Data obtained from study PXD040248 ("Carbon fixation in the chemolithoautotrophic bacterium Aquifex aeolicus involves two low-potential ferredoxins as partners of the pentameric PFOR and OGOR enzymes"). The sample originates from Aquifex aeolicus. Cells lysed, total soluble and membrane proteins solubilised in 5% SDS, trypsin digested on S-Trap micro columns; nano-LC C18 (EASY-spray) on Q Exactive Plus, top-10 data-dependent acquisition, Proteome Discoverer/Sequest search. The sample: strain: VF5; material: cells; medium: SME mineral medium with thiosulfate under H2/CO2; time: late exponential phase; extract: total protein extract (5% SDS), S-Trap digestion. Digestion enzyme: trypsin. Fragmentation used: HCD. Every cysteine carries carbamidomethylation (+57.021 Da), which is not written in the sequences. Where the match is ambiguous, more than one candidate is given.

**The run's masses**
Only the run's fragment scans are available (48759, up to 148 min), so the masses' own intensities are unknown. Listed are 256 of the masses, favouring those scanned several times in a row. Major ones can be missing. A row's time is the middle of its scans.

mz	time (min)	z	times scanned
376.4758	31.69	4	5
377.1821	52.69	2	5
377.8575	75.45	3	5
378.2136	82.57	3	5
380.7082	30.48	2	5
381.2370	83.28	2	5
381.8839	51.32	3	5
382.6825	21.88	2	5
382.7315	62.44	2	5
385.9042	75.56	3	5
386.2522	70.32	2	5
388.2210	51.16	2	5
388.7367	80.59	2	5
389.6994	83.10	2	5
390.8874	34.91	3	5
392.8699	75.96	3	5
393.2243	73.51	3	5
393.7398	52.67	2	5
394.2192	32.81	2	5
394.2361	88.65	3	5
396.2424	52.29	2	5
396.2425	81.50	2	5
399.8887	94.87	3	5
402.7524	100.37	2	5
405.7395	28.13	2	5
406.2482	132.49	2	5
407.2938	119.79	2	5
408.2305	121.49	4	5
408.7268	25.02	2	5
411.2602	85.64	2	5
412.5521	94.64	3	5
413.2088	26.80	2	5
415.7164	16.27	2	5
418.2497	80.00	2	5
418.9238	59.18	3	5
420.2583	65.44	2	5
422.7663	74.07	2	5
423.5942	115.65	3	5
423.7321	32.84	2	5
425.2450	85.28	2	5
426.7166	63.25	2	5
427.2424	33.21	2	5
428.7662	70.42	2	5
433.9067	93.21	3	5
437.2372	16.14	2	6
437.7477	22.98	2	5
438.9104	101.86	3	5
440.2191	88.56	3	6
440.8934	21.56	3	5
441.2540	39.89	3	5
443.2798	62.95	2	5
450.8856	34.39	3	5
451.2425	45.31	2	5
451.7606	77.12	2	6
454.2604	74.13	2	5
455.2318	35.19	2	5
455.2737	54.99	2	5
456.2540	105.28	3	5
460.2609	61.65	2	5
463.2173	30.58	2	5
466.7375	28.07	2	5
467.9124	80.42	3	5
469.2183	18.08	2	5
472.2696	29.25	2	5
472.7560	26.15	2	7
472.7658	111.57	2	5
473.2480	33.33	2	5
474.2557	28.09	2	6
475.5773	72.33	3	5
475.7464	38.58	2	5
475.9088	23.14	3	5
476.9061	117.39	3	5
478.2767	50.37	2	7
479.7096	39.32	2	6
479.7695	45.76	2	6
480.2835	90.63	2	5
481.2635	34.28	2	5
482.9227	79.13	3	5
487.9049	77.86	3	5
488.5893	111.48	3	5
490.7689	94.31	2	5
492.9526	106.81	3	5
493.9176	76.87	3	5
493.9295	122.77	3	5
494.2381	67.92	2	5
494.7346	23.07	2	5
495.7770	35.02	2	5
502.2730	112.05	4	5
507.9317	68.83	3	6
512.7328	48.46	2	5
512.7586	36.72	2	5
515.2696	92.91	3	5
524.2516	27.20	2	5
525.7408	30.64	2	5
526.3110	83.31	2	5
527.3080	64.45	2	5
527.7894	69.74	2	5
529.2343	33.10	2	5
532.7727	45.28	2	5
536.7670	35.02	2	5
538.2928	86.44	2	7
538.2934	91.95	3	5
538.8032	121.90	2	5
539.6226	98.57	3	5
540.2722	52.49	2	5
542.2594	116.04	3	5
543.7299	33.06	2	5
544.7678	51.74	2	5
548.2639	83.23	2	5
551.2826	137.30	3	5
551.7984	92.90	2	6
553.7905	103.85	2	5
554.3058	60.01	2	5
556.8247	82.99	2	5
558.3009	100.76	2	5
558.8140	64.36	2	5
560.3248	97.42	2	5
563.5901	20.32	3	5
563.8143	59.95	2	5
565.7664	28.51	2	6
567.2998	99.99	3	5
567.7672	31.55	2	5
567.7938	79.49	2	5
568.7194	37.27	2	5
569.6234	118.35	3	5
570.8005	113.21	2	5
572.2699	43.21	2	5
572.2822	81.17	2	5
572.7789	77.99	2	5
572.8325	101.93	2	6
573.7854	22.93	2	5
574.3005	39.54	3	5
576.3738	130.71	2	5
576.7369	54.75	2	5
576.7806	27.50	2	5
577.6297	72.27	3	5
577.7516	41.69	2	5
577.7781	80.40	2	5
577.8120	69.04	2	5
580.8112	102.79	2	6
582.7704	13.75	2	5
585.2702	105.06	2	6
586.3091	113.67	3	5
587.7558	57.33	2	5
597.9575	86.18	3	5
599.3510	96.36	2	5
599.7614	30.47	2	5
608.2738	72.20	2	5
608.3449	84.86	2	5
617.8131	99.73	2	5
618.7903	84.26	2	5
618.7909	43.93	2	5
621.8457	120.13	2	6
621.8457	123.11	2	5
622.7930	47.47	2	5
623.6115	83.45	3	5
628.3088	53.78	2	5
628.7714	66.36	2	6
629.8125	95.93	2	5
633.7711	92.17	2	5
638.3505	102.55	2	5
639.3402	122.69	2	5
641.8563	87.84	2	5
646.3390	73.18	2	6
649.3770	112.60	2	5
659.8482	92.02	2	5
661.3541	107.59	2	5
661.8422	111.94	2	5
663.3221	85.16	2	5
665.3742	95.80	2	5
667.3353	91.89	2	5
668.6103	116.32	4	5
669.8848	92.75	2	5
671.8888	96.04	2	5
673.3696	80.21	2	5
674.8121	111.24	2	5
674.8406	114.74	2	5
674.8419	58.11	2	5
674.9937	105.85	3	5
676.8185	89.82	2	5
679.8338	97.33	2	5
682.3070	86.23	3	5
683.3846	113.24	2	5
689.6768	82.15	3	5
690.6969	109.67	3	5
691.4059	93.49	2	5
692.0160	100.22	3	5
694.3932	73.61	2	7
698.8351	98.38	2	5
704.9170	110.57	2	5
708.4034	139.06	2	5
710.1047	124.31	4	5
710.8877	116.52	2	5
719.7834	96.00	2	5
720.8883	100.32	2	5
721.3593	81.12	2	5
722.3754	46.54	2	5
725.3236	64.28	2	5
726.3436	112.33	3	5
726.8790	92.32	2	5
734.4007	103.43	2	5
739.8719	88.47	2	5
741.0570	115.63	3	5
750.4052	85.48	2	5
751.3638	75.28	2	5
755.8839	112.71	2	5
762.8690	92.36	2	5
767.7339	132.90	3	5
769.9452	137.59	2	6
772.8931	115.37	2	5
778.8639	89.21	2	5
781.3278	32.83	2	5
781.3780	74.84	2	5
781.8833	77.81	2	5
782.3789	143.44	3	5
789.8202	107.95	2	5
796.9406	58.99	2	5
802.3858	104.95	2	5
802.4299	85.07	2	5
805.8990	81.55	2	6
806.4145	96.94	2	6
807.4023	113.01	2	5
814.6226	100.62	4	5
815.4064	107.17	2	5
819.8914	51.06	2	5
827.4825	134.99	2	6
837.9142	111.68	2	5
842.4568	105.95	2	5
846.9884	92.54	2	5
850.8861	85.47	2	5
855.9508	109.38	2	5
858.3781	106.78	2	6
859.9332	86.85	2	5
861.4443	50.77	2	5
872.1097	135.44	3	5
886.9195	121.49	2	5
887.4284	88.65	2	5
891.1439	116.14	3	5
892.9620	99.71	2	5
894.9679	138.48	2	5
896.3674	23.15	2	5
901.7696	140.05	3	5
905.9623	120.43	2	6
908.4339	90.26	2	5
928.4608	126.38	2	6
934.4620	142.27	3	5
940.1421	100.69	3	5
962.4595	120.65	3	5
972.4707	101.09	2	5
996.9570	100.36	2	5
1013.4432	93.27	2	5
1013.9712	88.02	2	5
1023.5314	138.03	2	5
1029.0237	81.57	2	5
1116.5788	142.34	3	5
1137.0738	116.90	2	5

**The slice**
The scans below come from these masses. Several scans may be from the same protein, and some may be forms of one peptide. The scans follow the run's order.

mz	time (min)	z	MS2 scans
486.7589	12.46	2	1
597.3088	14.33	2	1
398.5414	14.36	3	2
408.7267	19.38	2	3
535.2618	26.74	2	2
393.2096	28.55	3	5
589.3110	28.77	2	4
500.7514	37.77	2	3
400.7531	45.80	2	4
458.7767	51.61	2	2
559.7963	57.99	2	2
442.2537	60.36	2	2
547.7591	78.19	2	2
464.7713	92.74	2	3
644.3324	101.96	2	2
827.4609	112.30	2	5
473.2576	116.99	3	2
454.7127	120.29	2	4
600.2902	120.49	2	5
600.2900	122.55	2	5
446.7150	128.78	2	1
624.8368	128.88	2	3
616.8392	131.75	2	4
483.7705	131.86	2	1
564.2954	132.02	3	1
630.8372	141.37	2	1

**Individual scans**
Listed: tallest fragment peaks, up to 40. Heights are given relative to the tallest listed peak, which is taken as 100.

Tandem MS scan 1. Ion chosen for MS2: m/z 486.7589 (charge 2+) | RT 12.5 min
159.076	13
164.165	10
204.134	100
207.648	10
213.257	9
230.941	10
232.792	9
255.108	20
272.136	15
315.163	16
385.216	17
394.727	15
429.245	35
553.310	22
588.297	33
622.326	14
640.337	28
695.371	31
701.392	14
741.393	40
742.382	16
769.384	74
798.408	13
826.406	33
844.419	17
Annotated peaks:
159.076 → int(AS)
204.134 → y2
255.108 → b2-NH3
272.136 → b2
315.163 → y3-H2O
385.216 → b3
429.245 → y8²⁺
553.310 → b5
588.297 → y6
622.326 → b6-H2O
640.337 → b6
701.392 → y7
741.393 → a7
769.384 → b7
798.408 → a8
826.406 → b8
Candidates, best first:
#1 DRLPASEGK	firm, 99%
Protein: DUF2267 domain-containing protein (aq_888, O67038)

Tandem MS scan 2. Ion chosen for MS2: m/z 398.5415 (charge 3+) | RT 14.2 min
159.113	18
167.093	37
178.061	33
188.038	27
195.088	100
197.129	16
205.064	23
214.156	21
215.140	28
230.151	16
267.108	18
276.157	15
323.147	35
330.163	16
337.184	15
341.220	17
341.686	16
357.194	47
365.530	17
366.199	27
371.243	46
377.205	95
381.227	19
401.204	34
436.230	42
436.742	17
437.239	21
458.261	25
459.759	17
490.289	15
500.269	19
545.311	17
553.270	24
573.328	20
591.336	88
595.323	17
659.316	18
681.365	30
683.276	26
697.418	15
Annotated peaks:
167.093 → a2
195.088 → b2
230.151 → y2-CH4SO
323.147 → b3
330.163 → y5²⁺
341.220 → int(QIV)
377.205 → precursor-CH4SO³⁺
401.204 → b7²⁺
436.230 → b4
458.261 → y4-CH4SO
500.269 → y8²⁺
595.323 → y5-CH4SO
659.316 → y5
Candidates, best first:
#1 GHQIVHEVM[+15.9949]K	firm, 99%
Protein: DUF2267 domain-containing protein (aq_888, O67038)

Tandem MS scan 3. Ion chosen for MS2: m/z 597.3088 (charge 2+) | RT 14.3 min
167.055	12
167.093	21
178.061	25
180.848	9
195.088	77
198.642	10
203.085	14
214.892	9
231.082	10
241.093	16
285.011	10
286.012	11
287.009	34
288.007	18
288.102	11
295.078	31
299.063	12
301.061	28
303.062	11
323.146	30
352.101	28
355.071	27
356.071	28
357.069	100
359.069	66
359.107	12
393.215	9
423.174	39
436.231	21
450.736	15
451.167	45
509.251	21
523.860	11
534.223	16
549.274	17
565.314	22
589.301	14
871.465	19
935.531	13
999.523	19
Same neutral mass as scan 2, at another charge and at about the same time. Recurring here: scan 2's b2, b3 and b4.
Annotated peaks:
167.093 → a2
195.088 → b2
323.146 → b3
393.215 → y3
436.231 → b4
450.736 → b8²⁺
871.465 → y7
935.531 → y8-CH4SO
999.523 → y8
Candidates, best first:
#1 GHQIVHEVM[+15.9949]K	firm, 99%
Protein: DUF2267 domain-containing protein (aq_888, O67038)

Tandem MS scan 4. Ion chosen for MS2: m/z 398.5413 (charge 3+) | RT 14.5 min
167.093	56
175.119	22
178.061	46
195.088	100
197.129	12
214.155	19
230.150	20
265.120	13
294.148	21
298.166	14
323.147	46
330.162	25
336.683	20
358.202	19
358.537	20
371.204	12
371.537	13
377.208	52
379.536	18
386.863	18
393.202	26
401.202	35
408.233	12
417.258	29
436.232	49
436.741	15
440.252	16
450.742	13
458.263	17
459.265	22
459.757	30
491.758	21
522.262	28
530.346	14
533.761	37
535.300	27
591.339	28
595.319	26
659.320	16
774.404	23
The same precursor as scan 2 and at about the same time. Recurring here: that scan's b2, b3, b4, b7²⁺, y5 and y5²⁺.
Annotated peaks:
167.093 → a2
195.088 → b2
230.150 → y2-CH4SO
294.148 → y2
298.166 → y5-CH4SO²⁺
323.147 → b3
330.162 → y5²⁺
336.683 → b6²⁺
377.208 → precursor-CH4SO³⁺
379.536 → y9³⁺
401.202 → b7²⁺
408.233 → a4
436.232 → b4
450.742 → b8²⁺
458.263 → y4-CH4SO
491.758 → y8-NH3²⁺
522.262 → y4
535.300 → b5
595.319 → y5-CH4SO
659.320 → y5
Candidates, best first:
#1 GHQIVHEVM[+15.9949]K	firm, 99%
Protein: DUF2267 domain-containing protein (aq_888, O67038)

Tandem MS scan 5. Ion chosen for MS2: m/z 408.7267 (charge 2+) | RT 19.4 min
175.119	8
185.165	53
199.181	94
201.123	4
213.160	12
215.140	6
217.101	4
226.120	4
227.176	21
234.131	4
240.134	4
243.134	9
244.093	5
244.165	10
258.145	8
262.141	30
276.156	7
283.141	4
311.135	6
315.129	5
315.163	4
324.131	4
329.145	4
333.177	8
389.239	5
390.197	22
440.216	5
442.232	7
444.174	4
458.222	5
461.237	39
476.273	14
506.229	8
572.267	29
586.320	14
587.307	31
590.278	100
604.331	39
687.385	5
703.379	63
Annotated peaks:
199.181 → a2
215.140 → int(LE-CO)
227.176 → b2
243.134 → int(LE)
244.093 → int(GAD)
262.141 → y2
315.129 → int(AGAD)
315.163 → y3-H2O
329.145 → int(EAGA)
333.177 → y3
390.197 → y4
461.237 → y5
572.267 → y6-H2O
590.278 → y6
Candidates, best first:
#1 LLEAGADK	firm, 99%
Protein: Imidazole glycerol phosphate synthase subunit HisF (hisF, O66567)

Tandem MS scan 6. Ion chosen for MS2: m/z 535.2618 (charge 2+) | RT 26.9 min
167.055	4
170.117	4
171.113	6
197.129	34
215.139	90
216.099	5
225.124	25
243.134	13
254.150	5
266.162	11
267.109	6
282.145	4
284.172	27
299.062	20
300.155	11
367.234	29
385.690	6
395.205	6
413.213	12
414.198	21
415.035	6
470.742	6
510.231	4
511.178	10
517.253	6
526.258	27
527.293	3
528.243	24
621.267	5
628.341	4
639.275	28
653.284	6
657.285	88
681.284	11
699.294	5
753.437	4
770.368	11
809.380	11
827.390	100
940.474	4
Annotated peaks:
171.113 → int(LG)
215.139 → a2
225.124 → b2-H2O
243.134 → b2
266.162 → y2-H2O
267.109 → int(EH)
282.145 → b3-H2O
284.172 → y2
300.155 → b3
385.690 → y6²⁺
395.205 → y3-H2O
413.213 → y3
414.198 → y7²⁺
470.742 → y8²⁺
510.231 → y4-H2O
511.178 → int(EDEH)
526.258 → precursor-H2O²⁺
528.243 → y4
639.275 → y5-H2O
657.285 → y5
770.368 → y6
809.380 → y7-H2O
827.390 → y7
940.474 → y8
Candidates, best first:
#1 ELGIEDEHK	firm, 99%
Protein: DUF2267 domain-containing protein (aq_888, O67038)

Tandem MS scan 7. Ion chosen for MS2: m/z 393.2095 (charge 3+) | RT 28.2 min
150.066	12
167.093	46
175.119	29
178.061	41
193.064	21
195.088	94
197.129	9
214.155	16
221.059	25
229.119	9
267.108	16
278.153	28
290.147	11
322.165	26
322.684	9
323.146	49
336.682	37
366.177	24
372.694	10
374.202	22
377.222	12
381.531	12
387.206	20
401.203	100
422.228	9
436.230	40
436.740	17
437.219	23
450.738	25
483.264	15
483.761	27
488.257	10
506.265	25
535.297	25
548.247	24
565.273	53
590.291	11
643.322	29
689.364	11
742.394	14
Against scan 4, the neutral mass is about 16.00 Da lighter. The peaks in common include that scan's b2, b3, b4, b5, b6²⁺, b7²⁺ and b8²⁺. Shifted by that mass, divided by the ion's charge: that scan's y2 to 278.153, y4 to 506.265, y5 to 643.322, y5²⁺ to 322.165, y9³⁺ to 374.202.
Annotated peaks:
167.093 → a2
195.088 → b2
229.119 → int(EV)
267.108 → int(HE)
278.153 → y2
322.165 → y5²⁺
323.146 → b3
336.682 → b6²⁺
366.177 → int(VHE)
374.202 → y9³⁺
377.222 → y3
387.206 → precursor-H2O³⁺
401.203 → b7²⁺
436.230 → b4
450.738 → b8²⁺
483.264 → y8-H2O²⁺
483.761 → y8-NH3²⁺
488.257 → y4-H2O
506.265 → y4
535.297 → b5
643.322 → y5
742.394 → y6
Candidates, best first:
#1 GHQIVHEVMK	firm, 99%
Protein: DUF2267 domain-containing protein (aq_888, O67038)

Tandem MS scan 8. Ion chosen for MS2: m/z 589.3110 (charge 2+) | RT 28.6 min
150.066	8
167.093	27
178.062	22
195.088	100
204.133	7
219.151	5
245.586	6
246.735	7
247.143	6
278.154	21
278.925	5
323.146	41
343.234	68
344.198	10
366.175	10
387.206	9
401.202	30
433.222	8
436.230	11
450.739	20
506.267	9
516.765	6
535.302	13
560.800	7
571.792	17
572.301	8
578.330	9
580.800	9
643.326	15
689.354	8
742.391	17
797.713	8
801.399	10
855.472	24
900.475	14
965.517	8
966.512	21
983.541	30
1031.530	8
The same neutral mass as scan 7, in a different charge state and at about the same time. Recurring here: that scan's b4, b5, b7²⁺, b8²⁺, y2, y4, y5 and y6.
Annotated peaks:
167.093 → a2
195.088 → b2
278.154 → y2
323.146 → b3
366.175 → int(VHE)
401.202 → b7²⁺
436.230 → b4
450.739 → b8²⁺
506.267 → y4
535.302 → b5
560.800 → y9²⁺
580.800 → precursor-NH3²⁺
643.326 → y5
742.391 → y6
801.399 → b7
855.472 → y7
900.475 → b8
965.517 → y8-H2O
966.512 → y8-NH3
983.541 → y8
Candidates, best first:
#1 GHQIVHEVMK	firm, 99%
Protein: DUF2267 domain-containing protein (aq_888, O67038)

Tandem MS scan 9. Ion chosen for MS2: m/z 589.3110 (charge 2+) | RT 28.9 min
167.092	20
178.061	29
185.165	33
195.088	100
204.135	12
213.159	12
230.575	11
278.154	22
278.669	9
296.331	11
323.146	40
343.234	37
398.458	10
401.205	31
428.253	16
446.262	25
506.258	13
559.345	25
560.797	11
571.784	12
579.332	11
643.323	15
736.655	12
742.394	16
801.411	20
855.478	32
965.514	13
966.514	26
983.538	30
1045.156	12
The same precursor as scan 8 and at about the same time. Recurring here: scan 8's b3, b7²⁺, y2, y5, y6, y7, y8 and y9²⁺.
Annotated peaks:
167.092 → a2
185.165 → int(IV-CO)
195.088 → b2
213.159 → int(IV)
278.154 → y2
323.146 → b3
401.205 → b7²⁺
560.797 → y9²⁺
643.323 → y5
742.394 → y6
855.478 → y7
966.514 → y8-NH3
983.538 → y8
Candidates, best first:
#1 GHQIVHEVMK	firm, 99%
Protein: DUF2267 domain-containing protein (aq_888, O67038)

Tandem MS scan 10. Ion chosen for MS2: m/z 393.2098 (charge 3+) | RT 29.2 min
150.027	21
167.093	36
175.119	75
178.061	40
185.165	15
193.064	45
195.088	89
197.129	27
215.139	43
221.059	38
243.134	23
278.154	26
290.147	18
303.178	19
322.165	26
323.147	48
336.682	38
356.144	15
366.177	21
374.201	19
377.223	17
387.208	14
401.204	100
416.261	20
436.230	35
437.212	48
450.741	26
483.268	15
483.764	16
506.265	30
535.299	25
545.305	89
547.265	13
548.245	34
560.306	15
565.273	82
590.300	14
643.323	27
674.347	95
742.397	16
The same neutral mass as scan 8, at another charge. Recurring here: that scan's b4, b5, b7²⁺, b8²⁺, y2, y4, y5 and y6.
Annotated peaks:
167.093 → a2
195.088 → b2
278.154 → y2
322.165 → y5²⁺
323.147 → b3
336.682 → b6²⁺
366.177 → int(VHE)
374.201 → y9³⁺
377.223 → y3
387.208 → precursor-H2O³⁺
401.204 → b7²⁺
436.230 → b4
450.741 → b8²⁺
483.268 → y8-H2O²⁺
506.265 → y4
535.299 → b5
643.323 → y5
742.397 → y6
Candidates, best first:
#1 GHQIVHEVMK	firm, 99%
Protein: DUF2267 domain-containing protein (aq_888, O67038)

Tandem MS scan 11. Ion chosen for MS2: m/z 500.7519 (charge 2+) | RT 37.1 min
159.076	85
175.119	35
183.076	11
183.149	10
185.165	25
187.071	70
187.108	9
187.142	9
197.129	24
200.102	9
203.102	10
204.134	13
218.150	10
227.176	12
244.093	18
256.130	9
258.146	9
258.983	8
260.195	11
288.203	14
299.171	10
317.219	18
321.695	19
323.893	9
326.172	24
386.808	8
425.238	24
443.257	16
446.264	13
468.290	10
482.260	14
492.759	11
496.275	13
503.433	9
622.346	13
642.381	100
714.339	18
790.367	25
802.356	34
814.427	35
Annotated peaks:
159.076 → a2
187.071 → b2
197.129 → int(PV)
218.150 → y2
244.093 → b3
317.219 → y3
321.695 → y6²⁺
326.172 → int(PVE)
425.238 → int(PVEV)
446.264 → y4
496.275 → int(PVEVA)
642.381 → y6
814.427 → y8
Candidates, best first:
#1 DAGDPVEVAK	firm, 99%
Protein: Imidazole glycerol phosphate synthase subunit HisF (hisF, O66567)

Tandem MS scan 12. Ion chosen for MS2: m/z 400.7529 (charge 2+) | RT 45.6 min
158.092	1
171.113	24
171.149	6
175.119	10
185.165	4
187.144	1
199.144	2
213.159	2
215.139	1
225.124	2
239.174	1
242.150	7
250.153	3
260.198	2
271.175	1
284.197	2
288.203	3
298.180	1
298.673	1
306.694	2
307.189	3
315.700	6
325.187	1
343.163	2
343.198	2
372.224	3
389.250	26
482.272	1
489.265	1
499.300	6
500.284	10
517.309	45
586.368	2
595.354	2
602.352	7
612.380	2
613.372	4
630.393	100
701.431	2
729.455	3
Annotated peaks:
158.092 → y1-NH3
171.113 → b2
175.119 → y1
185.165 → int(VL-CO)
187.144 → int(TL-CO)
213.159 → int(VL)
215.139 → int(TL)
242.150 → int(LQ)
250.153 → y4-H2O²⁺
271.175 → y2-NH3
284.197 → b3
288.203 → y2
306.694 → y5-H2O²⁺
307.189 → y5-NH3²⁺
315.700 → y5²⁺
325.187 → int(LQT-H2O)
343.198 → int(LQT)
372.224 → y3-NH3
389.250 → y3
499.300 → y4-H2O
500.284 → y4-NH3
517.309 → y4
612.380 → y5-H2O
613.372 → y5-NH3
630.393 → y5
729.455 → y6
Candidates, best first:
#1 AVLQTLR	firm, 99%
Protein: DUF2267 domain-containing protein (aq_888, O67038)

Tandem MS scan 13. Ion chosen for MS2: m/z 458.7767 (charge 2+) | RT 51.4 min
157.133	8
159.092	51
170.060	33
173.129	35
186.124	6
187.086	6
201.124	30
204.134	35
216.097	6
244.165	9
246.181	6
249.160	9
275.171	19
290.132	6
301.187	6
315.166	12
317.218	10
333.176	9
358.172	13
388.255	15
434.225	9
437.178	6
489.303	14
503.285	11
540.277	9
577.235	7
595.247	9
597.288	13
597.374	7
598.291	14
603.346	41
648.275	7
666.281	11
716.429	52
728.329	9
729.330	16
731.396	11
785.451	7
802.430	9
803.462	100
Annotated peaks:
173.129 → a2
201.124 → b2
216.097 → int(NT)
246.181 → y2
315.166 → int(SIN)
317.218 → y3
358.172 → int(NTAA)
388.255 → y4
489.303 → y5
603.346 → y6
716.429 → y7
785.451 → y8-H2O
803.462 → y8
Candidates, best first:
#1 ISINTAAVK	firm, 99%
Protein: Imidazole glycerol phosphate synthase subunit HisF (hisF, O66567)
Probably mixed in: WMYTEGK (2+, m/z 457.71): y2 204.134, y3 333.176, y4 434.225, y5 597.288, y6 728.329

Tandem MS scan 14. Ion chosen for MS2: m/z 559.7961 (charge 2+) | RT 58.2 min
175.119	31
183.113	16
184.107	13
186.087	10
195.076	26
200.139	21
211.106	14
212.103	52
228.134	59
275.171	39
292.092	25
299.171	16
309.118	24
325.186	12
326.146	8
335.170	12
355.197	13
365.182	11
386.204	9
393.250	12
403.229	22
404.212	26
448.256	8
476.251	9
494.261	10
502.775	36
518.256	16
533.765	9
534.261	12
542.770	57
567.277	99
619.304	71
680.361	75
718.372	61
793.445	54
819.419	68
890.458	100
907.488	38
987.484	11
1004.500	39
Annotated peaks:
184.107 → a2
195.076 → b2-NH3
200.139 → y2-H2O
212.103 → b2
228.134 → int(NL)
275.171 → y3
309.118 → b3-NH3
325.186 → int(PNL)
326.146 → b3
386.204 → y4-H2O
404.212 → y4
494.261 → y9-NH3²⁺
502.775 → y9²⁺
567.277 → y5
680.361 → y6
793.445 → y7
890.458 → y8-NH3
907.488 → y8
Candidates, best first:
#1 NPNLIYEGAK	firm, 99%
Protein: Imidazole glycerol phosphate synthase subunit HisF (hisF, O66567)

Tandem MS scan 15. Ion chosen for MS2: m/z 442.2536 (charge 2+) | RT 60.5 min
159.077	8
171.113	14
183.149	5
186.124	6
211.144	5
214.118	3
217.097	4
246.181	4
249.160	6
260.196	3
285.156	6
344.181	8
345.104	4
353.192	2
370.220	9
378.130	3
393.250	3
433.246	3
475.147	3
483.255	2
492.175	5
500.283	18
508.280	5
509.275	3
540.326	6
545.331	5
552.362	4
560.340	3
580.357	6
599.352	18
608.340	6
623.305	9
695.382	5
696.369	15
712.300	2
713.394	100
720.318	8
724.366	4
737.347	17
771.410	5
Annotated peaks:
171.113 → b2
183.149 → int(PL-CO)
186.124 → int(NV-CO)
211.144 → int(PL)
214.118 → int(NV)
285.156 → b3
344.181 → y3
370.220 → int(NVR)
433.246 → precursor-H2O²⁺
483.255 → y4-NH3
500.283 → y4
540.326 → b5
599.352 → y5
695.382 → y6-H2O
696.369 → y6-NH3
713.394 → y6
Candidates, best first:
#1 GINVRPLD	firm, 99%
Protein: Imidazole glycerol phosphate synthase subunit HisF (hisF, O66567)
Probably mixed in: FNDDFVK (2+, m/z 442.71): y2 246.181, y3 393.250, b4 492.175, y4 508.280, y5 623.305, y6 737.347

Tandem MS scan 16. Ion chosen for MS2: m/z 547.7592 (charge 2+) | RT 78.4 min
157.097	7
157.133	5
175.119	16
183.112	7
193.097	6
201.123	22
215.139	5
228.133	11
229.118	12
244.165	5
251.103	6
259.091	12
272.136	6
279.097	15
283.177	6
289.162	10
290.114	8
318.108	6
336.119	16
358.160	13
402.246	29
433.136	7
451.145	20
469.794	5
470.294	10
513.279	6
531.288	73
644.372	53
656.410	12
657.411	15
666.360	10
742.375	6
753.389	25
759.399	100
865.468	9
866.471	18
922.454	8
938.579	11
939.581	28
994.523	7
Annotated peaks:
175.119 → y1
201.123 → int(DI-CO)
228.133 → int(LN)
229.118 → int(DI)
251.103 → int(YD-CO)
272.136 → y2-NH3
279.097 → int(YD)
289.162 → y2
318.108 → b3-H2O
336.119 → b3
358.160 → int(DIE)
402.246 → y3
433.136 → b4-H2O
451.145 → b4
513.279 → y4-H2O
531.288 → y4
644.372 → y5
742.375 → y6-NH3
759.399 → y6
922.454 → y7
Candidates, best first:
#1 DGYDIELNR	firm, 99%
Protein: Imidazole glycerol phosphate synthase subunit HisF (hisF, O66567)

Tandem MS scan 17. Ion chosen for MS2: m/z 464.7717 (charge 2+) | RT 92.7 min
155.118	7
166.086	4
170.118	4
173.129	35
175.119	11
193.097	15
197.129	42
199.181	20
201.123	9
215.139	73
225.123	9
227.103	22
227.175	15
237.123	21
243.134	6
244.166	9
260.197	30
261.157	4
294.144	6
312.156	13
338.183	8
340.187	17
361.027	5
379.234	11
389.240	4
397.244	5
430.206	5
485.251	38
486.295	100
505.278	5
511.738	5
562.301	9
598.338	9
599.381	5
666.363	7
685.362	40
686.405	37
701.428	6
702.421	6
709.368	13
Annotated peaks:
173.129 → int(IS-CO)
201.123 → int(IS)
215.139 → a2
225.123 → b2-H2O
227.103 → int(PE)
243.134 → b2
260.197 → y2
312.156 → b3-H2O
340.187 → int(IPE)
389.240 → y3
486.295 → y4
599.381 → y5
686.405 → y6
Candidates, best first:
#1 EISIPELK	firm, 99%
Protein: Imidazole glycerol phosphate synthase subunit HisF (hisF, O66567)

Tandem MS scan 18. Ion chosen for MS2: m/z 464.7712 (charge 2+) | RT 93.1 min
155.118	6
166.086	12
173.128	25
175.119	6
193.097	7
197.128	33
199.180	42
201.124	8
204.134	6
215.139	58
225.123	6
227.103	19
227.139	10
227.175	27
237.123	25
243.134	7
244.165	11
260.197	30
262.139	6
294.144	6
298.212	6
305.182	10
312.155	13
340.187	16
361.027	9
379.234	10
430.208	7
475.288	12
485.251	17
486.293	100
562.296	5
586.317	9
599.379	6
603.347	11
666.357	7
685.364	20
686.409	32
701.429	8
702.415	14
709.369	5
Same precursor as scan 17 and at about the same time. Shared peaks include scan 17's b2, y2, y4, y5 and y6.
Annotated peaks:
215.139 → a2
225.123 → b2-H2O
243.134 → b2
260.197 → y2
312.155 → b3-H2O
340.187 → int(IPE)
486.293 → y4
599.379 → y5
686.409 → y6
Candidates, best first:
#1 EISIPELK	firm, 99%
Protein: Imidazole glycerol phosphate synthase subunit HisF (hisF, O66567)

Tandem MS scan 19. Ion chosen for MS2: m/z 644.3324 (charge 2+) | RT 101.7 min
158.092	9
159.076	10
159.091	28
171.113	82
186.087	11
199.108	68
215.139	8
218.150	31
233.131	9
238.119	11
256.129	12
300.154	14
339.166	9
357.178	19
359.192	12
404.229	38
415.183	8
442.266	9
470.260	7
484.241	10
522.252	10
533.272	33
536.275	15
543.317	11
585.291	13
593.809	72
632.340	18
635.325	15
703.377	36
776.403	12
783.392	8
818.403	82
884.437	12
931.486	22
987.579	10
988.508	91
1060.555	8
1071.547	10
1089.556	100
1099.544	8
Annotated peaks:
159.076 → int(TG)
159.091 → immonium W
171.113 → a2
199.108 → b2
218.150 → y2
238.119 → int(PTG-H2O)
256.129 → int(PTG)
300.154 → b3
339.166 → b4-H2O
357.178 → b4
404.229 → y3
415.183 → int(DAVE)
442.266 → a5
470.260 → b5
484.241 → int(PTGLD)
533.272 → y4
536.275 → y10-H2O²⁺
585.291 → b6
593.809 → y11²⁺
632.340 → y5
635.325 → precursor-H2O²⁺
703.377 → y6
818.403 → y7
884.437 → b9
931.486 → y8
988.508 → y9
1071.547 → y10-H2O
1089.556 → y10
Candidates, best first:
#1 TPTGLDAVEWAK	firm, 99%
Protein: Imidazole glycerol phosphate synthase subunit HisF (hisF, O66567)

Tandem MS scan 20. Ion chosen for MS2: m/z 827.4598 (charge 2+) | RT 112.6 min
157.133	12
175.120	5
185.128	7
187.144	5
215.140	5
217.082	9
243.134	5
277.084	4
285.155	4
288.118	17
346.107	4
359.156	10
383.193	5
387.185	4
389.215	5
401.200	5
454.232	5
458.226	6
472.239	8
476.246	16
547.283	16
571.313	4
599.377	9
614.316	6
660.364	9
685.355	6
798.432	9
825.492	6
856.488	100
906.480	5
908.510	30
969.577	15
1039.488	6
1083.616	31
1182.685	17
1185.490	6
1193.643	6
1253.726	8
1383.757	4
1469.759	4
Annotated peaks:
157.133 → a2
185.128 → b2
217.082 → int(SE)
285.155 → int(AVN)
288.118 → int(SEA)
383.193 → b4-H2O
387.185 → int(SEAV)
389.215 → y5
401.200 → b4
454.232 → b5-H2O
472.239 → b5
476.246 → y6
547.283 → y7
571.313 → b6
660.364 → y8
685.355 → b7
798.432 → b8
856.488 → y10
969.577 → y11
1083.616 → y12
1182.685 → y13
1253.726 → y14
Candidates, best first:
#1 AISEAVNIPVIASGGAGK	firm, 99%
Protein: Imidazole glycerol phosphate synthase subunit HisF (hisF, O66567)

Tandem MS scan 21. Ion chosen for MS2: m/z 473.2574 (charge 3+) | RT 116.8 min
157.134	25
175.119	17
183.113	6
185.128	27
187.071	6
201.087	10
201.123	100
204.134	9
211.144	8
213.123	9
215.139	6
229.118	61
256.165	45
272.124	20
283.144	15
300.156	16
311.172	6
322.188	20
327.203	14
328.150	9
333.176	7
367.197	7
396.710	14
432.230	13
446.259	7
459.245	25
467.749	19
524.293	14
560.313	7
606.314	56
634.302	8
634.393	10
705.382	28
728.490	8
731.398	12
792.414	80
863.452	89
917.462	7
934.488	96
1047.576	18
Annotated peaks:
157.134 → int(AL-CO)
175.119 → y1
185.128 → int(AL)
201.087 → int(EA)
201.123 → a2
229.118 → b2
256.165 → int(AAL)
272.124 → int(EAA)
300.156 → b3
322.188 → y2
327.203 → int(AALA)
396.710 → y6²⁺
432.230 → y7²⁺
459.245 → y3
467.749 → y8²⁺
524.293 → y9²⁺
606.314 → y4
705.382 → y5
792.414 → y6
863.452 → y7
917.462 → y8-NH3
934.488 → y8
1047.576 → y9
Candidates, best first:
#1 VEAALAASVFHFR	firm, 99%
Protein: Imidazole glycerol phosphate synthase subunit HisF (hisF, O66567)

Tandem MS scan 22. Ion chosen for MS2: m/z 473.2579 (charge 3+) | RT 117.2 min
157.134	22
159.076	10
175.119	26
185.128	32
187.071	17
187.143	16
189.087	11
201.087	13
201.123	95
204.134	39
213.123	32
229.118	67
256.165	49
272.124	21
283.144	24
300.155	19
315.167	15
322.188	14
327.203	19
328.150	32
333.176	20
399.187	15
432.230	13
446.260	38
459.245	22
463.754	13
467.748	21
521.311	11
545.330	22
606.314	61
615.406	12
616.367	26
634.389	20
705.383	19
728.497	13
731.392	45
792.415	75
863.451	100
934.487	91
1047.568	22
Same precursor as scan 21 and at about the same time. Shared peaks include scan 21's y4, y5, y6, y7, y7²⁺, y8, y8²⁺ and y9.
Annotated peaks:
157.134 → int(AL-CO)
159.076 → int(AS)
175.119 → y1
185.128 → int(AL)
201.087 → int(EA)
201.123 → a2
229.118 → b2
256.165 → int(AAL)
272.124 → int(EAA)
300.155 → b3
322.188 → y2
327.203 → int(AALA)
432.230 → y7²⁺
459.245 → y3
467.748 → y8²⁺
606.314 → y4
705.383 → y5
792.415 → y6
863.451 → y7
934.487 → y8
1047.568 → y9
Candidates, best first:
#1 VEAALAASVFHFR	firm, 99%
Protein: Imidazole glycerol phosphate synthase subunit HisF (hisF, O66567)

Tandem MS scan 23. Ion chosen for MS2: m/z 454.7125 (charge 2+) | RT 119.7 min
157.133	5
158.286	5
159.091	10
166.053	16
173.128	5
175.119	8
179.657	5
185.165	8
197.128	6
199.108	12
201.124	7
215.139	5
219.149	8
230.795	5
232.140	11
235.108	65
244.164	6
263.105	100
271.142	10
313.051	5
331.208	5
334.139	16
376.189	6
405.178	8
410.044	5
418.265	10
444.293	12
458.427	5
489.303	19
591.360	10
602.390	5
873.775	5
Annotated peaks:
166.053 → y1
199.108 → y2-CH4SO
235.108 → a2
263.105 → b2
271.142 → int(AAQ)
334.139 → b3
376.189 → y3
405.178 → b4
Candidates, best first:
#1 DFAAQLPM[+15.9949]	firm, 99%
Protein: DUF2267 domain-containing protein (aq_888, O67038)

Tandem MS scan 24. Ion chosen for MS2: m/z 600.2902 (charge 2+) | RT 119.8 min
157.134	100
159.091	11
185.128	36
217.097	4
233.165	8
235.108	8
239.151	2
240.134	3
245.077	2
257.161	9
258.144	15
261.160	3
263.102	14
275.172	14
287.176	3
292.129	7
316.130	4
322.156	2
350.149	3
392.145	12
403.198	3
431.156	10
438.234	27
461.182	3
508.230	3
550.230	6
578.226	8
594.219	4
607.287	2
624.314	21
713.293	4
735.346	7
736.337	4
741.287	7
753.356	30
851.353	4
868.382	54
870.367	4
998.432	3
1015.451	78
Annotated peaks:
157.134 → a2
159.091 → immonium W
185.128 → b2
233.165 → int(LF-CO)
235.108 → int(FD-CO)
245.077 → int(DE)
257.161 → y2-H2O
258.144 → y2-NH3
261.160 → int(LF)
263.102 → int(FD)
275.172 → y2
292.129 → int(YQ)
316.130 → int(EW)
322.156 → int(WY-CO)
350.149 → int(WY)
392.145 → int(FDE)
431.156 → int(DEW)
438.234 → y3
508.230 → y7²⁺
578.226 → int(FDEW)
594.219 → int(DEWY)
607.287 → y4-NH3
624.314 → y4
735.346 → y5-H2O
736.337 → y5-NH3
753.356 → y5
851.353 → y6-NH3
868.382 → y6
998.432 → y7-NH3
1015.451 → y7
Candidates, best first:
#1 ALFDEWYQK	firm, 99%
Protein: DUF2267 domain-containing protein (aq_888, O67038)

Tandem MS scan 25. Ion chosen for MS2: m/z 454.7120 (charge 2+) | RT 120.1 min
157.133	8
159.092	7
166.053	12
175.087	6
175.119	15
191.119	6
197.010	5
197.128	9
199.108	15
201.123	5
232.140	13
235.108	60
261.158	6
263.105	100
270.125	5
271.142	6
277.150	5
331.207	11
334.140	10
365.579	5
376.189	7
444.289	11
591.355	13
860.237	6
The same precursor as scan 23 and at about the same time. Recurring here: that scan's b2, b3, y1 and y3.
Annotated peaks:
166.053 → y1
199.108 → y2-CH4SO
235.108 → a2
263.105 → b2
271.142 → int(AAQ)
334.140 → b3
376.189 → y3
Candidates, best first:
#1 DFAAQLPM[+15.9949]	good, 95%
Protein: DUF2267 domain-containing protein (aq_888, O67038)

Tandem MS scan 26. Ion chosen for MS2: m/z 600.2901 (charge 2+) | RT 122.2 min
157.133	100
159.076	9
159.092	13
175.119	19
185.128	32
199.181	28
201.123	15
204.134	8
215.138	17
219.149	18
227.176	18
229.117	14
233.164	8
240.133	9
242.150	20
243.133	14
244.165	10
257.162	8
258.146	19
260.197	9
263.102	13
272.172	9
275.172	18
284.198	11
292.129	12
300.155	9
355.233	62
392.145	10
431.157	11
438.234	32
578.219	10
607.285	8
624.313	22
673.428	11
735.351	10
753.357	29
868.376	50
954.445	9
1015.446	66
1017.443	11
Same precursor as scan 24, but 2 min later. Shared peaks include scan 24's b2, y2, y3, y4, y5, y6 and y7.
Annotated peaks:
157.133 → a2
159.092 → immonium W
185.128 → b2
257.162 → y2-H2O
258.146 → y2-NH3
263.102 → int(FD)
275.172 → y2
292.129 → int(YQ)
392.145 → int(FDE)
431.157 → int(DEW)
438.234 → y3
578.219 → int(FDEW)
607.285 → y4-NH3
624.313 → y4
735.351 → y5-H2O
753.357 → y5
868.376 → y6
1015.446 → y7
Candidates, best first:
#1 ALFDEWYQK	firm, 99%
Protein: DUF2267 domain-containing protein (aq_888, O67038)

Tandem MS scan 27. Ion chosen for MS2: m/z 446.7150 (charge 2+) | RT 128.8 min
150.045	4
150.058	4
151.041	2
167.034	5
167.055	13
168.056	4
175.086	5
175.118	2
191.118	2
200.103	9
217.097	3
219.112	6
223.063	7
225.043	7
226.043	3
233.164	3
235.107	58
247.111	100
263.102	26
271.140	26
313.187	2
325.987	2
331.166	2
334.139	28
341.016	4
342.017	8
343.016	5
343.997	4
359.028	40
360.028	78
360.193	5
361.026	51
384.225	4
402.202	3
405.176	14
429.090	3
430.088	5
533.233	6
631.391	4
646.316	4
Relative to scan 25, the neutral mass is about 15.99 Da lighter. Recurring here: that scan's b2 and b3. Moved by the same mass: scan 25's y1 to 150.058, y3 to 360.193.
Annotated peaks:
150.058 → y1
191.118 → int(FA-CO)
200.103 → int(AQ)
219.112 → int(FA)
235.107 → a2
247.111 → y2
263.102 → b2
271.140 → int(AAQ)
313.187 → int(AQL)
334.139 → b3
360.193 → y3
384.225 → int(AAQL)
405.176 → b4
533.233 → b5
646.316 → b6
Candidates, best first:
#1 DFAAQLPM	firm, 99%
Protein: DUF2267 domain-containing protein (aq_888, O67038)

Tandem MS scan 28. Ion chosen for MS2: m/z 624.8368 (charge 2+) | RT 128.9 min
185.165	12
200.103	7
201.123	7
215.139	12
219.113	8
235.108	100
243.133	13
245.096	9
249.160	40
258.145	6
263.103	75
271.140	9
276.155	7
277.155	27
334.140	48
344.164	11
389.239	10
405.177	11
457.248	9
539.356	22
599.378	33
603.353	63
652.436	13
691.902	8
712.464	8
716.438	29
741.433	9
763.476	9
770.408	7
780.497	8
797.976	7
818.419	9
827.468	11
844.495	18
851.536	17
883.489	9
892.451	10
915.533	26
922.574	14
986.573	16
Compared with scan 23, the neutral mass is about 340.25 Da heavier. The peaks in common include that scan's b2, b3 and b4. Shifted by that mass: that scan's y3 to 716.438 (y6 here).
Annotated peaks:
200.103 → int(AQ)
219.113 → int(FA)
235.108 → a2
245.096 → int(PM[+15.9949])
263.103 → b2
271.140 → int(AAQ)
334.140 → b3
344.164 → int(PM[+15.9949]V)
405.177 → b4
457.248 → int(LPM[+15.9949]V)
539.356 → y5-CH4SO
603.353 → y5
652.436 → y6-CH4SO
716.438 → y6
780.497 → y7-CH4SO
827.468 → y7-NH3
844.495 → y7
851.536 → y8-CH4SO
915.533 → y8
922.574 → y9-CH4SO
986.573 → y9
Candidates, best first:
#1 DFAAQLPM[+15.9949]VLK	firm, 99%
Protein: DUF2267 domain-containing protein (aq_888, O67038)

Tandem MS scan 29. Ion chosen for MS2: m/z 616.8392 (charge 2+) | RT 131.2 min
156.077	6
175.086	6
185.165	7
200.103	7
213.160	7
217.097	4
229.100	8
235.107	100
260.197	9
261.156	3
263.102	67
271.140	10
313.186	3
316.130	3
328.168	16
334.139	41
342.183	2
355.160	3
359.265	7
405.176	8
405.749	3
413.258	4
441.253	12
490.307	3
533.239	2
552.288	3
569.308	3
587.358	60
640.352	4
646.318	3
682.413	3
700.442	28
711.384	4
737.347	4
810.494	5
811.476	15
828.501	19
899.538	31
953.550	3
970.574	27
Against scan 28, this peptide measures about 16.00 Da lighter. The peaks in common include that scan's b2, b3 and b4. Shifted by that mass: that scan's y5 to 587.358, y6 to 700.442, y7 to 828.501, y8 to 899.538, y9 to 970.574.
Annotated peaks:
185.165 → int(VL-CO)
200.103 → int(AQ)
213.160 → int(VL)
229.100 → int(PM)
235.107 → a2
260.197 → y2
263.102 → b2
271.140 → int(AAQ)
313.186 → int(AQL)
316.130 → b3-H2O
328.168 → int(PMV)
334.139 → b3
342.183 → int(LPM)
359.265 → y3
405.176 → b4
441.253 → int(LPMV)
490.307 → y4
533.239 → b5
587.358 → y5
646.318 → b6
700.442 → y6
811.476 → y7-NH3
828.501 → y7
899.538 → y8
953.550 → y9-NH3
970.574 → y9
Candidates, best first:
#1 DFAAQLPMVLK	firm, 99%
Protein: DUF2267 domain-containing protein (aq_888, O67038)

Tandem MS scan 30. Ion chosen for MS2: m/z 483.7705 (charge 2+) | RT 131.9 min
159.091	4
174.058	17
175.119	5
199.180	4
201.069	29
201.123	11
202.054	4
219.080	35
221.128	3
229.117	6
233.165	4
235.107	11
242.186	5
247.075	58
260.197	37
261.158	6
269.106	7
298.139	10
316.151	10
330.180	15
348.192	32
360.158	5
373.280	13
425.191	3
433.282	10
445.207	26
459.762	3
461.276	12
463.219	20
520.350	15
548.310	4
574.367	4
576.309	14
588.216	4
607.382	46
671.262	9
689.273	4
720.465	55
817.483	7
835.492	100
Annotated peaks:
242.186 → y2-H2O
260.197 → y2
373.280 → y3
520.350 → y4
Candidates, best first:
#1 [+42.0106]-M[+15.9949]KEFLIK	good, 85%
Protein: thioredoxin-dependent peroxiredoxin (bcp, O66763)

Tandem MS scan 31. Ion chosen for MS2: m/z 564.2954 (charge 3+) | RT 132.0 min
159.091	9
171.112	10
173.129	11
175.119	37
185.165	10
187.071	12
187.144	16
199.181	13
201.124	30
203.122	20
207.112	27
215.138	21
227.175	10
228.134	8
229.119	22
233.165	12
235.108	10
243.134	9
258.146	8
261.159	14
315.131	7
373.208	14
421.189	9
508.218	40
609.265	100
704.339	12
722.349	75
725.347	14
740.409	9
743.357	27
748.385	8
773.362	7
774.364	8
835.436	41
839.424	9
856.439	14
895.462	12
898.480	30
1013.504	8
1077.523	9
Annotated peaks:
171.112 → int(LG)
175.119 → y1
187.071 → int(GE)
187.144 → int(LT-CO)
199.181 → int(IL-CO)
201.124 → a2
215.138 → int(LT)
227.175 → int(IL)
229.119 → b2
243.134 → int(EI)
258.146 → int(SLG)
315.131 → int(GAGE)
421.189 → y3
508.218 → y4
609.265 → y5
704.339 → y6-H2O
722.349 → y6
725.347 → b8-H2O
743.357 → b8
835.436 → y7
856.439 → b9
Candidates, best first:
#1 VESLGAGEILLTSMDR	firm, 99%
Protein: Imidazole glycerol phosphate synthase subunit HisF (hisF, O66567)

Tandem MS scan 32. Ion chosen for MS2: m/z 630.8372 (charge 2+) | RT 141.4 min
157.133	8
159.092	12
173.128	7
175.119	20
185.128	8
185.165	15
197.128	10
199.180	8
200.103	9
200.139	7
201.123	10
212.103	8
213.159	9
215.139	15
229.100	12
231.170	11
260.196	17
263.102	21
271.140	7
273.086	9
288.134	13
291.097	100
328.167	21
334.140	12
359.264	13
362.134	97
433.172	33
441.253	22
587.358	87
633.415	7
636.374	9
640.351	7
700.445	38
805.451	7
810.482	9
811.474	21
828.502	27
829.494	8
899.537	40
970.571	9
Against scan 29, this peptide measures about 28.00 Da heavier. Shared peaks include that scan's y2, y3, y5, y6, y7, y8 and y9. Shifted by that mass: scan 29's b2 to 291.097, b3 to 362.134, b4 to 433.172.
Annotated peaks:
185.165 → int(VL-CO)
200.103 → int(AQ)
213.159 → int(VL)
229.100 → int(PM)
260.196 → y2
263.102 → a2
271.140 → int(AAQ)
273.086 → b2-H2O
291.097 → b2
328.167 → int(PMV)
334.140 → a3
359.264 → y3
362.134 → b3
433.172 → b4
441.253 → int(LPMV)
587.358 → y5
700.445 → y6
811.474 → y7-NH3
828.502 → y7
899.537 → y8
970.571 → y9
Candidates, best first:
#1 [+27.9949]-DFAAQLPMVLK	good, 85%
Protein: DUF2267 domain-containing protein (aq_888, O67038)

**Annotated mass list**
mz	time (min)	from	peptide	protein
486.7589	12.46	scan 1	DRLPASEGK	DUF2267 domain-containing protein (O67038)
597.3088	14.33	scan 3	GHQIVHEVM[+15.9949]K	DUF2267 domain-containing protein (O67038)
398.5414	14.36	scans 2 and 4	GHQIVHEVM[+15.9949]K	DUF2267 domain-containing protein (O67038)
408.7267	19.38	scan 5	LLEAGADK	hisF
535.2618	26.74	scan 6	ELGIEDEHK	DUF2267 domain-containing protein (O67038)
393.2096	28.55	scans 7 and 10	GHQIVHEVMK	DUF2267 domain-containing protein (O67038)
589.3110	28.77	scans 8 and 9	GHQIVHEVMK	DUF2267 domain-containing protein (O67038)
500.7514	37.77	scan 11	DAGDPVEVAK	hisF
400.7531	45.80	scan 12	AVLQTLR	DUF2267 domain-containing protein (O67038)
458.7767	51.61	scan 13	ISINTAAVK	hisF
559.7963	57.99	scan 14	NPNLIYEGAK	hisF
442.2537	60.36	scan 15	GINVRPLD	hisF
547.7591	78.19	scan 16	DGYDIELNR	hisF
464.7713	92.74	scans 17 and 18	EISIPELK	hisF
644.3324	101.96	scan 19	TPTGLDAVEWAK	hisF
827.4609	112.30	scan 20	AISEAVNIPVIASGGAGK	hisF
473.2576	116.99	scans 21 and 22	VEAALAASVFHFR	hisF
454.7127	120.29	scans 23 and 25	DFAAQLPM[+15.9949]	DUF2267 domain-containing protein (O67038)
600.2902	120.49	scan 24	ALFDEWYQK	DUF2267 domain-containing protein (O67038)
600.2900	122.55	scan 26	ALFDEWYQK	DUF2267 domain-containing protein (O67038)
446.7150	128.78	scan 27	DFAAQLPM	DUF2267 domain-containing protein (O67038)
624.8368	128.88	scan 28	DFAAQLPM[+15.9949]VLK	DUF2267 domain-containing protein (O67038)
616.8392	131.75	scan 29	DFAAQLPMVLK	DUF2267 domain-containing protein (O67038)
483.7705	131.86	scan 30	[+42.0106]-M[+15.9949]KEFLIK	bcp
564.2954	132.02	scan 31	VESLGAGEILLTSMDR	hisF
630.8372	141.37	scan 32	[+27.9949]-DFAAQLPMVLK	DUF2267 domain-containing protein (O67038)

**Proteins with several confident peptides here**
- Scans 1, 2, 3, 4, 6, 7, 8, 9, 10, 12, 23, 24, 25, 26, 27, 28, 29 and 32: 7 peptides of DUF2267 domain-containing protein (aq_888, O67038). These scans cover residues 5-32 and 39-65 of its 148 residues.
- Scans 5, 11, 13, 14, 15, 16, 17, 18, 19, 20, 21, 22 and 31: 11 peptides of Imidazole glycerol phosphate synthase subunit HisF (hisF, O66567). These scans cover residues 28-37, 92-118, 147-158, 160-175, 180-206, 219-239 and 246-253 of its 253 residues.